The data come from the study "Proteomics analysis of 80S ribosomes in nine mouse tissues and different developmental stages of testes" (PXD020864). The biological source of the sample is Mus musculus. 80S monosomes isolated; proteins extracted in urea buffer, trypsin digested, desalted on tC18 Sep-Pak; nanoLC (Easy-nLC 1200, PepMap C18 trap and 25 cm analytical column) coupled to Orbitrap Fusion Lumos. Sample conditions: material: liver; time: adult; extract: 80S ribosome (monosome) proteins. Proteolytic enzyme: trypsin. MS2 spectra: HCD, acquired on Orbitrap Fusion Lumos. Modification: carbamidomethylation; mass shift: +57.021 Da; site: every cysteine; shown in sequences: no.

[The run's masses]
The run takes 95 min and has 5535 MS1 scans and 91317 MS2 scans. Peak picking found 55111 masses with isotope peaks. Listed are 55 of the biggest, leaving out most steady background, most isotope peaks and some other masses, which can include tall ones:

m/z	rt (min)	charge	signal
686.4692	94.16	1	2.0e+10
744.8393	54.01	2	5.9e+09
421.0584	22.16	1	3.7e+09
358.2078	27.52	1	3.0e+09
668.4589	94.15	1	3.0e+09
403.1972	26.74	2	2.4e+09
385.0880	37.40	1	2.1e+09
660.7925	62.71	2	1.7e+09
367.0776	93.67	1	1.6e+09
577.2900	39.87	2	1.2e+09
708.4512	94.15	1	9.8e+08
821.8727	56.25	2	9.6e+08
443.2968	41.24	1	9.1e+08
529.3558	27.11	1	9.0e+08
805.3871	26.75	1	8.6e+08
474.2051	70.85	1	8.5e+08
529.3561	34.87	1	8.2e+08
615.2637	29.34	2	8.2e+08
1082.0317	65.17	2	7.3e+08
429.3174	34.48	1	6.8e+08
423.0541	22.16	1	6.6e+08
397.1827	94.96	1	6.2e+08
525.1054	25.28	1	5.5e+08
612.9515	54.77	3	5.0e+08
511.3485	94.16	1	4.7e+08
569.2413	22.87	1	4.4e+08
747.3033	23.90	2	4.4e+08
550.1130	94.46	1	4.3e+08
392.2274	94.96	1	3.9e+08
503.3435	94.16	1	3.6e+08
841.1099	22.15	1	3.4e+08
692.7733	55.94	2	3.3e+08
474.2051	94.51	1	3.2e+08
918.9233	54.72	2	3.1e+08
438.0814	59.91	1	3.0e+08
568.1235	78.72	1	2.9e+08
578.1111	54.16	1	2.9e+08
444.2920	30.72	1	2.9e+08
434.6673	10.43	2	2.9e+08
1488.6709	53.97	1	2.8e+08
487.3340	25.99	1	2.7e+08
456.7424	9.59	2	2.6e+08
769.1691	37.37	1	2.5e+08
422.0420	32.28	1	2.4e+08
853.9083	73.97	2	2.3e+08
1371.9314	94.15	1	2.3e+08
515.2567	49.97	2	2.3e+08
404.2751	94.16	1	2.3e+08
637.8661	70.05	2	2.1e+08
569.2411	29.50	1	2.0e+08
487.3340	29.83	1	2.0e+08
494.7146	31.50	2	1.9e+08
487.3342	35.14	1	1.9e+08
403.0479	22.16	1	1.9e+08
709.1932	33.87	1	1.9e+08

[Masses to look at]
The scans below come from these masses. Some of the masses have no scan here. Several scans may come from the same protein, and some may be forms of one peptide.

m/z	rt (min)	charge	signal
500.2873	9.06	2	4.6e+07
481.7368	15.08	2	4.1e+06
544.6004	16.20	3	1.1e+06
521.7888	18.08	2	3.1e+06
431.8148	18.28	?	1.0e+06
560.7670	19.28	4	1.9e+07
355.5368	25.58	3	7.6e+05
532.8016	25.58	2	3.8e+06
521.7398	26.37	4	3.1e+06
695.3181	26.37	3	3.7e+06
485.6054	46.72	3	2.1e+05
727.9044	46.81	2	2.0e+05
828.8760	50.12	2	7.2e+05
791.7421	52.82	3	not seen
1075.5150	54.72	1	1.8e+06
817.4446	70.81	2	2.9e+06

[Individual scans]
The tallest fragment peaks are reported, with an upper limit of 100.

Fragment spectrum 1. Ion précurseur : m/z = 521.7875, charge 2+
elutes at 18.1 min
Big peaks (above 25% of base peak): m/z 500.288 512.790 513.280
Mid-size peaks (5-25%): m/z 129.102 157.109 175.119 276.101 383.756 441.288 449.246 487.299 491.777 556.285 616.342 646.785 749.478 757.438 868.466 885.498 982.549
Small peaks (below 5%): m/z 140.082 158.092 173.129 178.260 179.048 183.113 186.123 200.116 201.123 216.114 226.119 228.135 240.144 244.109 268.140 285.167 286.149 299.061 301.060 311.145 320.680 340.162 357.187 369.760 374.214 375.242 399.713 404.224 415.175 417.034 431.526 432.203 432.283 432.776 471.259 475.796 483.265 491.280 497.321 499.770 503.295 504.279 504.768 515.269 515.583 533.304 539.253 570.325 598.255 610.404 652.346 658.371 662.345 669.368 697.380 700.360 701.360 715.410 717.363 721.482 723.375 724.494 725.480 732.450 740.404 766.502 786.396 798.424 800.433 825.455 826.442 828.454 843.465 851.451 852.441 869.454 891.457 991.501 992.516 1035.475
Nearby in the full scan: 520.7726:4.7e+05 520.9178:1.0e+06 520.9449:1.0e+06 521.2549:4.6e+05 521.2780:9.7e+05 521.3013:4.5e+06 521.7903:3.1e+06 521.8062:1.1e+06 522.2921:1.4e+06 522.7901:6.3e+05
First choice: (carb)-RQVEIAQR
Certainty: 0.85
Other candidates: none of these (0.15)
Source protein: Argininosuccinate synthase (Ass1, P16460)
Fragment matches: parent-NH3++ at 513.28, parent-H2O++ at 512.79, y1+ at 175.12, y1-H2O+ at 157.11, y4+ at 487.30, y5+ at 616.34, b7+ at 868.47, b4+ at 556.29, b5+ at 669.37, y7+ at 843.47, b6+ at 740.40, y6+ at 715.41, y3+ at 374.21, b2-NH3+ at 311.15, b4-NH3+ at 539.25, b1+ at 200.12, y2-NH3+ at 286.15, int QV at 228.14, b5-NH3+ at 652.35, y3-NH3+ at 357.19, b6-NH3+ at 723.38, y7-H2O+ at 825.46, y1-NH3+ at 158.09, y7-NH3+ at 826.44, y2-H2O+ at 285.17

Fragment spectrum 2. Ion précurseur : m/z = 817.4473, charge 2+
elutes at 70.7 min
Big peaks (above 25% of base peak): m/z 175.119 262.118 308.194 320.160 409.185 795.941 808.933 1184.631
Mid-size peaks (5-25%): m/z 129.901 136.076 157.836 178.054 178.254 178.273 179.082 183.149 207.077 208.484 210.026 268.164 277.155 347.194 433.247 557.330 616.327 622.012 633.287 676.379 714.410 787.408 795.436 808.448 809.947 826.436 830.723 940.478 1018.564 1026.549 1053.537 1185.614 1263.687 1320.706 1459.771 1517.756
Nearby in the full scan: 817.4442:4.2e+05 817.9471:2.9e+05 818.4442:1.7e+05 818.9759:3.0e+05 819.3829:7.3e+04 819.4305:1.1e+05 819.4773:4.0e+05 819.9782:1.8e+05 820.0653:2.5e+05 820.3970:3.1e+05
First choice: (carb)-YLLGTSLARPCIAR
Certainty: 0.40
Other candidates: none of these (0.60)
Source protein: Argininosuccinate synthase (Ass1, P16460), if the peptide is right
Fragment matches: parent-NH3++ at 808.93, b2+ at 320.16, y11-NH3+ at 1184.63, y1+ at 175.12, y7-NH3+ at 826.44, y5+ at 616.33, b1+ at 207.08, b13+ at 1459.77, y9-NH3+ at 1026.55, b9+ at 1018.56, parent-H2O++ at 808.45, Imm-Y at 136.08, y13++ at 714.41, a1+ at 179.08, b3+ at 433.25

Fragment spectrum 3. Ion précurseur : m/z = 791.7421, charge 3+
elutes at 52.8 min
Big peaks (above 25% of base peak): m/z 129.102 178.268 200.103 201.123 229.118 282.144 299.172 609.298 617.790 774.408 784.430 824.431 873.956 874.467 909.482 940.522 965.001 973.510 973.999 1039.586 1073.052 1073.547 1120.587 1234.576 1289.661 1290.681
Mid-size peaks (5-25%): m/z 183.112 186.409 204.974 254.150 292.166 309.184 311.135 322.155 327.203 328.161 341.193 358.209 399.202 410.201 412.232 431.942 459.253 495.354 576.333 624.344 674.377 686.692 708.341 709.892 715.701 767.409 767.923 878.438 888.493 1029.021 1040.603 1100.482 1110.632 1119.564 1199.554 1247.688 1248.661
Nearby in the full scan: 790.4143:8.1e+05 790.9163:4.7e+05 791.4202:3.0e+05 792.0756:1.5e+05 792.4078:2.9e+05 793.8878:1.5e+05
First choice: EVAQQAVDADVHAVGVSTLAAGHK
Certainty: 0.99
Source protein: Methylmalonyl-CoA mutase, mitochondrial (Mmut, P16332)
Fragment matches: y19++ at 909.48, a2+ at 201.12, y20-NH3++ at 965.00, y20++ at 973.51, y1-H2O+ at 129.10, y18++ at 873.96, y17++ at 824.43, y22++ isotope at 1073.55, y10+ at 940.52, int AQ at 200.10, y22++ at 1073.05, b2+ at 229.12, b6-H2O+ at 609.30, y11+ at 1039.59, y8+ at 784.43, b3-H2O+ at 282.14, int VAQ at 299.17, y13+ at 1247.69, y12+ at 1110.63, y8-NH3+ at 767.41, b14-H2O++ at 708.34, y21-NH3++ at 1029.02, b4-H2O+ at 410.20, y13++ at 624.34, int AVGV at 327.20, int AQQ at 328.16, int AQQA at 399.20, y4+ at 412.23, y3+ at 341.19

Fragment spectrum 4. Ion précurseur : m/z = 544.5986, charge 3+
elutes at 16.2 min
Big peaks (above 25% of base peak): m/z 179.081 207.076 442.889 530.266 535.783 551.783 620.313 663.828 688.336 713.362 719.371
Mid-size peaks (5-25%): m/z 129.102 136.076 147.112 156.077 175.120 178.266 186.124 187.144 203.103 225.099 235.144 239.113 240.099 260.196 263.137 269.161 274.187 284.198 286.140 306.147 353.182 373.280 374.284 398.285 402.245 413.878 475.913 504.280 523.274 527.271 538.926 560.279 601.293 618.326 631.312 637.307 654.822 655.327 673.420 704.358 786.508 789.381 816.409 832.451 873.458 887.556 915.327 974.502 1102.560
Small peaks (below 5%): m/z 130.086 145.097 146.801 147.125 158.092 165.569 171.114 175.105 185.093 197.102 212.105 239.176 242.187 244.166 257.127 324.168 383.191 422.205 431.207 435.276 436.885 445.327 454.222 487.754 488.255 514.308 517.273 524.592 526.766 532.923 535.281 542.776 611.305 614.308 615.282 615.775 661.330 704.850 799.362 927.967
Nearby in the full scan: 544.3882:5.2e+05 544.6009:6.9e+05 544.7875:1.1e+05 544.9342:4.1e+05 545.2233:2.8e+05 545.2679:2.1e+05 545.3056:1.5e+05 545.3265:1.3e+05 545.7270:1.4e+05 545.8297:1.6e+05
First choice: (carb)-YVSHGATGKGNDQVR
Certainty: 0.85
Other candidates: none of these (0.15)
Source protein: Argininosuccinate synthase (Ass1, P16460)
Fragment matches: y13++ at 663.83, y6+ at 688.34, y12++ at 620.31, y11++ at 551.78, b1+ at 207.08, a1+ at 179.08, y13+++ at 442.89, y14++ at 713.36, Imm-Y at 136.08, y12+++ at 413.88, y1+ at 175.12, parent-NH3+++ at 538.93, int SH at 225.10, y3+ at 402.25, y11+ at 1102.56, y14+++ at 475.91, y5+ at 631.31, y2+ at 274.19, b2+ at 306.15, y8+ at 873.46, int GK at 186.12, y10++ at 523.27, y13-H2O++ isotope at 655.33, y13-H2O++ at 654.82, y9+ at 974.50, y14-H2O++ at 704.36, y4+ at 517.27, y11-H2O++ at 542.78, b12++ at 615.78, int SH-CO at 197.10, y9++ at 487.75, y12-H2O++ at 611.31, y14-NH3++ at 704.85, int VSH at 324.17, y1-NH3+ at 158.09

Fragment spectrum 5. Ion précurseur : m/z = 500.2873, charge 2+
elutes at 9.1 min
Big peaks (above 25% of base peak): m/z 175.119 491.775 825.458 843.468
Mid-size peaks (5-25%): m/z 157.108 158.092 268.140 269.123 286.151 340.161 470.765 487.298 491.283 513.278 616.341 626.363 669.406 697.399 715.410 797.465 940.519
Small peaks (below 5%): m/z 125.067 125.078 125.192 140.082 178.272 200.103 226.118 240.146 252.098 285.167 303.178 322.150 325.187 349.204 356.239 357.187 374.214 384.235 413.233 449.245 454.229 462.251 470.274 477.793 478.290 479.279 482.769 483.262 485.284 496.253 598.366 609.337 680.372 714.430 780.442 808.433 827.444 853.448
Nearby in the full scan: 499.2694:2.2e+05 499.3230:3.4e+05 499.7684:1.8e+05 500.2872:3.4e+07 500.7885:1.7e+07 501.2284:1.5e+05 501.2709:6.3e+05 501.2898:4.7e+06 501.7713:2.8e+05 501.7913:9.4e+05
Compared with scan 1, this peptide measures about 43.00 Da lighter. Recurring here: scan 1's y1+, y3+, y4+, y5+, y6+ and y7+. Shifted by that mass: scan 1's b4+ to 513.28, b5+ to 626.36, b6+ to 697.40, b7+ to 825.46.
First choice: RQVEIAQR
Certainty: 0.99
Source protein: Argininosuccinate synthase (Ass1, P16460)
Fragment matches: parent-NH3++ at 491.78, y1+ at 175.12, y7+ at 843.47, b7+ at 825.46, b6+ at 697.40, b4+ at 513.28, b5+ at 626.36, y4+ at 487.30, y6+ at 715.41, y1-H2O+ at 157.11, a7+ at 797.47, y2-NH3+ at 286.15, b2-NH3+ at 268.14, y5+ at 616.34, parent-H2O++ at 491.28, y1-NH3+ at 158.09, a6+ at 669.41, y3-NH3+ at 357.19, b6-NH3+ at 680.37, b4-NH3+ at 496.25, b7-NH3+ at 808.43, y3+ at 374.21, a5+ at 598.37, b5-NH3+ at 609.34, int AQ at 200.10, b2+ at 285.17, a4+ at 485.28, b7++ at 413.23, b6++ at 349.20, y4-NH3+ at 470.27, b3+ at 384.24, y2+ at 303.18, a3+ at 356.24

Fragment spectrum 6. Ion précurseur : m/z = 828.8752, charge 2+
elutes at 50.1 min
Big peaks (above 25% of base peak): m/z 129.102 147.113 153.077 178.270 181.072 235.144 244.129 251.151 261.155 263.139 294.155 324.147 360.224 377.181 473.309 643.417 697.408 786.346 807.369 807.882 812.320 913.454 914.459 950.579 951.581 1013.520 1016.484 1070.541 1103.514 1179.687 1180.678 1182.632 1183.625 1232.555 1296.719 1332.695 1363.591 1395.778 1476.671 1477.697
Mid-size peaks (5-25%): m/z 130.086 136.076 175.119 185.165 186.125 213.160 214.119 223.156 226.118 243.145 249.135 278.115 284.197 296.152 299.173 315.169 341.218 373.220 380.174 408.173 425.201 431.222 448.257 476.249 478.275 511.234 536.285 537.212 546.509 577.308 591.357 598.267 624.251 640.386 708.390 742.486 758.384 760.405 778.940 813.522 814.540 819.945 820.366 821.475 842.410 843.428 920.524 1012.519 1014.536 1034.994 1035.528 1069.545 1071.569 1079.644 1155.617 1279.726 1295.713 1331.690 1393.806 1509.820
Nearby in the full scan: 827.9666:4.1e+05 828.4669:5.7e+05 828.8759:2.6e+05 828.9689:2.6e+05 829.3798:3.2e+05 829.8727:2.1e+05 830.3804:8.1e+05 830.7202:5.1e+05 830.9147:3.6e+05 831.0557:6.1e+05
First choice: (carb)-HLMESPANEMTPTR
Certainty: 0.90
Source protein: Cytosol aminopeptidase (Lap3, Q9CPY7)
Fragment matches: y9+ at 1016.48, y12+ at 1363.59, y10+ at 1103.51, y11+ at 1232.56, b1+ at 181.07, b2+ at 294.16, y13+ at 1476.67, a1+ at 153.08, y1+ at 175.12, y3+ at 373.22, parent-NH3++ at 820.37, b3+ at 425.20

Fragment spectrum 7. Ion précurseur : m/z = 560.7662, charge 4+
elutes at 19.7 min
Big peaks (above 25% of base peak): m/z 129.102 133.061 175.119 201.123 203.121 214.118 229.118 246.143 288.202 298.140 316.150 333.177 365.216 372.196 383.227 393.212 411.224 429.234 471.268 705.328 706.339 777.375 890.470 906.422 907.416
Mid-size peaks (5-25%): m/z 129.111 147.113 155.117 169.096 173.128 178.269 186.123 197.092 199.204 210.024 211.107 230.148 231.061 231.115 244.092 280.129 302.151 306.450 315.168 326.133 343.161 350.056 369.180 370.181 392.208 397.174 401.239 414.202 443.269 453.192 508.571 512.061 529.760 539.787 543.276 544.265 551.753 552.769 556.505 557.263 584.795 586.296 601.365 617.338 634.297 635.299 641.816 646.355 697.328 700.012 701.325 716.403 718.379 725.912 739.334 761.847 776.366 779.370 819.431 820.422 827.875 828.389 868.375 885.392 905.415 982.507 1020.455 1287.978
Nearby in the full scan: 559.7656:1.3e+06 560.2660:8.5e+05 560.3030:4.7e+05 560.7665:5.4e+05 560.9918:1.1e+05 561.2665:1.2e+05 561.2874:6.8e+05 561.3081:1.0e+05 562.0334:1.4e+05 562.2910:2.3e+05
First choice: RSAGVDDQENWHEGKENIR
Certainty: 0.99
Source protein: Cytosol aminopeptidase (Lap3, Q9CPY7)
Fragment matches: y11++ at 706.34, b5+ at 471.27, y1+ at 175.12, b4+ at 372.20, y2+ at 288.20, y10++ at 641.82, b7+ at 701.33, b6+ at 586.30, y14++ at 885.39, y13++ at 827.88, y12-NH3++ at 761.85, y9++ at 584.80, y11-H2O++ at 697.33, y8+ at 982.51, y6+ at 716.40, a5+ at 443.27, parent-NH3++++ at 556.51, a1+ at 129.11
Probably mixed in: VNEAACDIAR/2 at m/z 559.77, with b2+ at 214.12, b3+ at 343.16, y5+ at 634.30, y7+ at 776.37, y8+ at 905.42

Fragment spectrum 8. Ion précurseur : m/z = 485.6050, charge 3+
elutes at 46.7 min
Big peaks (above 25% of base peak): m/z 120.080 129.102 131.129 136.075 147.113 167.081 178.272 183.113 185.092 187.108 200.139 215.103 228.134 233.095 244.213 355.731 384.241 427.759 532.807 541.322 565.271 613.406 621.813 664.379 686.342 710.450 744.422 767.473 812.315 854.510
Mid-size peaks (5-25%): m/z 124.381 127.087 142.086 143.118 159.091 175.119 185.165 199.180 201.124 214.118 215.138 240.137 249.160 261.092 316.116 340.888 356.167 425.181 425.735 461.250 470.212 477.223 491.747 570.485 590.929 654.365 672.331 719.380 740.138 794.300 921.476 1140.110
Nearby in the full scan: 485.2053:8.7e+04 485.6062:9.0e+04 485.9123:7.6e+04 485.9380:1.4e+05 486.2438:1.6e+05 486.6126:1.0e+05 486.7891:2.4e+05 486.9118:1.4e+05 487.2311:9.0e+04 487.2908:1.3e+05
First choice: EMLNISGPPLKAGK
Certainty: 0.99
Source protein: Cytosol aminopeptidase (Lap3, Q9CPY7)
Fragment matches: y2-NH3+ at 187.11, y9+ at 854.51, y7++ at 355.73, y6+ at 613.41, y9++ at 427.76, y8+ at 767.47, y1-H2O+ at 129.10, y11-NH3++ at 532.81, a2+ at 233.10, y8++ at 384.24, y7+ at 710.45, y1+ at 147.11, y11++ at 541.32, b4-H2O+ at 470.21, b3-H2O+ at 356.17, b2+ at 261.09

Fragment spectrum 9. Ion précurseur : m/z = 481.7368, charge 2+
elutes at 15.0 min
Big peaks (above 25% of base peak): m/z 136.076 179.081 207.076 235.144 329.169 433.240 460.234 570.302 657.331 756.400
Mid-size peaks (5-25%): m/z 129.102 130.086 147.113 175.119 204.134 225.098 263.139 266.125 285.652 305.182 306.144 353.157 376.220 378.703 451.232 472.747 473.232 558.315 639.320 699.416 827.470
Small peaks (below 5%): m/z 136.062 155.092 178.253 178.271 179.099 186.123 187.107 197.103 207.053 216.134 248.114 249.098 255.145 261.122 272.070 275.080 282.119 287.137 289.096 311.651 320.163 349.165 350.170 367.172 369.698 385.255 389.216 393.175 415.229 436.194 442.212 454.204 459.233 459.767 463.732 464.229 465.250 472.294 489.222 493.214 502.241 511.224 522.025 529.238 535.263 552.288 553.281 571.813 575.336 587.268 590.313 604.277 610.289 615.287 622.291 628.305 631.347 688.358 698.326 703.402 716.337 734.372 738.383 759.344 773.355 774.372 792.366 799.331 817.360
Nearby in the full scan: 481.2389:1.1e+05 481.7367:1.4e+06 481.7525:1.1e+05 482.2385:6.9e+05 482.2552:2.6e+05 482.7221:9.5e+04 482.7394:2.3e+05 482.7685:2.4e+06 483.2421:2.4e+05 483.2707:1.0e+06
Relative to scan 4, this peptide measures about 669.31 Da lighter. Recurring here: scan 4's b1+ and b2+. Moved by the same mass, divided by the ion's charge: scan 4's y9+ to 305.18 (y3+ here), y11+ to 433.24 (y5+ here), y12++ to 285.65 (y6++ here), y13++ to 329.17 (y7++ here), y14++ to 378.70 (y8++ here).
First choice: (carb)-YVSHGATGK
Certainty: 0.90
Source protein: Argininosuccinate synthase (Ass1, P16460)
Fragment matches: y7+ at 657.33, b1+ at 207.08, a1+ at 179.08, y5+ at 433.24, y8+ at 756.40, y7++ at 329.17, y6+ at 570.30, Imm-Y at 136.08, y8++ at 378.70, y1-H2O+ at 129.10, y6++ at 285.65, b2+ at 306.14, y2+ at 204.13, y1+ at 147.11, y7-H2O+ at 639.32, y3+ at 305.18, int SHGA at 353.16, int SH at 225.10, y1-NH3+ at 130.09, int HGA at 266.13, y4+ at 376.22, y2-H2O+ at 186.12, y7-H2O++ at 320.16, y6-H2O+ at 552.29, y8-H2O+ at 738.38, int SHG at 282.12, y5-H2O+ at 415.23, y8-H2O++ at 369.70, int SH-CO at 197.10, y2-NH3+ at 187.11, b7+ at 759.34, int HGAT at 367.17, int GATG at 287.14, b3+ at 393.18

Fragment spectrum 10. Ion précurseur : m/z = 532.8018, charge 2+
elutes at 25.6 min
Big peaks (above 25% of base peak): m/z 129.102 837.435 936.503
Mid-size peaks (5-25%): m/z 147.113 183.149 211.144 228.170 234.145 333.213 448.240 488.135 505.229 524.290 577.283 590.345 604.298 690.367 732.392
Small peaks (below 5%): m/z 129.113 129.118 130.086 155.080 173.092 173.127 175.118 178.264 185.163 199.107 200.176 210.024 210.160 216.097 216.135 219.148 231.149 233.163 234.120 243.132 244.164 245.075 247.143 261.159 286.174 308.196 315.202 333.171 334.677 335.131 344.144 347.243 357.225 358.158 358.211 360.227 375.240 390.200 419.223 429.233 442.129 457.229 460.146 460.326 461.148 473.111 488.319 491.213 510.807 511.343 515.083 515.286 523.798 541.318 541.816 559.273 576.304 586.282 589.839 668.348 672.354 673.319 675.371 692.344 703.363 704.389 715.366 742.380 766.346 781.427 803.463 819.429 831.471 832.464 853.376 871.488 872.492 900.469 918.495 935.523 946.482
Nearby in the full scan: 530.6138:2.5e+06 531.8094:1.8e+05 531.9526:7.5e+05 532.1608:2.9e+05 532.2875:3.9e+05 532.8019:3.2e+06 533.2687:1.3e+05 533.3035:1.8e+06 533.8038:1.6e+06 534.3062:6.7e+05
First choice: KVFIEDVSK
Certainty: 0.99
Source protein: Argininosuccinate synthase (Ass1, P16460)
Fragment matches: y7+ at 837.44, y1-H2O+ at 129.10, y8+ at 936.50, y6+ at 690.37, y2+ at 234.15, y5+ at 577.28, parent-NH3++ at 524.29, y3+ at 333.21, b2+ at 228.17, y1+ at 147.11, int FIED at 505.23, b6+ at 732.39, y4+ at 448.24, b2-NH3+ at 211.14, b8+ at 918.50, b2-H2O+ at 210.16, y2-H2O+ at 216.14, int FI at 261.16, int IED at 358.16, y1-NH3+ at 130.09, a2+ at 200.18, int VF at 247.14, int FI-CO at 233.16, y7-H2O+ at 819.43, b3+ at 375.24, b6-NH3+ at 715.37, b3-H2O+ at 357.23, y5-H2O+ at 559.27, int FIE at 390.20, parent-H2O++ at 523.80, a3+ at 347.24, int EDV at 344.14, b3-NH3+ at 358.21, int VF-CO at 219.15, a4+ at 460.33, int ED at 245.08, y3-H2O+ at 315.20, b4+ at 488.32, int IEDV at 457.23, y7++ at 419.22, int VFI at 360.23, int IE at 243.13, y6-H2O+ at 672.35

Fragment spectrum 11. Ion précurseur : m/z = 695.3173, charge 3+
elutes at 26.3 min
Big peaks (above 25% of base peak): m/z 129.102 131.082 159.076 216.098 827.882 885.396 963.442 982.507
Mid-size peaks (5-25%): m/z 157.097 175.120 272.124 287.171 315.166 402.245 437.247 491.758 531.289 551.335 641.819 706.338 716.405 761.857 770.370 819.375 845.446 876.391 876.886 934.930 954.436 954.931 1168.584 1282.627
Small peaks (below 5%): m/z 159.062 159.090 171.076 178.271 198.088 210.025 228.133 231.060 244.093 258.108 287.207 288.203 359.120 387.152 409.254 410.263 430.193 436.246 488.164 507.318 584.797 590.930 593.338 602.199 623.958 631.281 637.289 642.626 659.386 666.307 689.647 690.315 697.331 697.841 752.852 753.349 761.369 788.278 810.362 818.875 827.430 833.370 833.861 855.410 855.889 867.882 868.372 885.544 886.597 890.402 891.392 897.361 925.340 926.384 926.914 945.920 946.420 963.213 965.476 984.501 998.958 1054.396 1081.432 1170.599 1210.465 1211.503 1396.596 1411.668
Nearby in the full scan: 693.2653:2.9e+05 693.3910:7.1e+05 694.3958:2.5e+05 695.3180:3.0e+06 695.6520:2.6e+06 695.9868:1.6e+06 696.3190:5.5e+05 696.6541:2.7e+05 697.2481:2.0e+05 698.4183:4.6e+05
Against scan 7, this peptide measures about 156.11 Da lighter. Shared peaks include scan 7's y2+, y6+, y8+, y9++, y10++, y11++, y13++ and y14++. Shifted by that mass: scan 7's b4+ to 216.10 (b3+ here), b5+ to 315.17 (b4+ here), b6+ to 430.19 (b5+ here).
First choice: SAGVDDQENWHEGKENIR
Certainty: 0.99
Source protein: Cytosol aminopeptidase (Lap3, Q9CPY7)
Fragment matches: y14++ at 885.40, y16++ at 963.44, a2+ at 131.08, b3+ at 216.10, b2+ at 159.08, y13++ at 827.88, int GV-CO at 129.10, y8+ at 982.51, y6+ at 716.41, y7+ at 845.45, y14-NH3++ at 876.89, a4+ at 287.17, y12-NH3++ at 761.86, y12++ at 770.37, y11++ at 706.34, y10++ at 641.82, y16-NH3++ at 954.93, y9+ at 1168.58, y14-H2O++ at 876.39, y15++ at 934.93, y1+ at 175.12, int GV at 157.10, y8++ at 491.76, y4+ at 531.29, y10+ at 1282.63, y3+ at 402.25, y13-NH3++ at 819.38, b4+ at 315.17, int GVD at 272.12, y16-H2O++ at 954.44, y12-H2O++ at 761.37, y9++ at 584.80, int DDQE at 488.16, int DDQ at 359.12, y11-H2O++ at 697.33, b17-H2O++ at 946.42, y11+ at 1411.67, y5+ at 659.39, parent-NH3+++ at 689.65, y16+++ at 642.63, y2+ at 288.20, int DQ at 244.09, int QE at 258.11, y8-NH3+ at 965.48, y17++ at 998.96, y7-H2O+ at 827.43, int GVDD at 387.15, b5+ at 430.19, y13-H2O++ at 818.88, b3-H2O+ at 198.09, y17+++ at 666.31, Imm-W at 159.09, int NI at 228.13, int DD at 231.06

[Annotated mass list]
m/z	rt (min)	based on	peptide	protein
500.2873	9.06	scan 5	RQVEIAQR	Ass1
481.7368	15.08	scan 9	(carb)-YVSHGATGK	Ass1
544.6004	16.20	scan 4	(carb)-YVSHGATGKGNDQVR	Ass1
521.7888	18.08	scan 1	(carb)-RQVEIAQR	Ass1
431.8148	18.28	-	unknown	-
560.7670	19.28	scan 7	RSAGVDDQENWHEGKENIR	Lap3
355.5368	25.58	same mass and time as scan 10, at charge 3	KVFIEDVSK	Ass1
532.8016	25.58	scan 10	KVFIEDVSK	Ass1
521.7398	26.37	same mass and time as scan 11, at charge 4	SAGVDDQENWHEGKENIR	Lap3
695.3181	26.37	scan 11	SAGVDDQENWHEGKENIR	Lap3
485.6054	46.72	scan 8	EMLNISGPPLKAGK	Lap3
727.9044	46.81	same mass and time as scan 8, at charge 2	EMLNISGPPLKAGK	Lap3
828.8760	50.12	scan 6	(carb)-HLMESPANEMTPTR	Lap3
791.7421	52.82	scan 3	EVAQQAVDADVHAVGVSTLAAGHK	Mmut
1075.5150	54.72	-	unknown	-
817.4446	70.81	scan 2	(carb)-YLLGTSLARPCIAR (only a guess)	Ass1, if the peptide is right

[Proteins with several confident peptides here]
- Scans 1, 4, 5, 9 and 10: 4 peptides of Argininosuccinate synthase (Ass1, P16460). These scans cover residues 58-66, 101-108 and 113-127 of its 412 residues. Scan 2 may belong here too.
- Scans 6, 7, 8 and 11: 4 peptides of Cytosol aminopeptidase (Lap3, Q9CPY7). These scans cover residues 69-82, 104-122 and 201-214 of its 519 residues.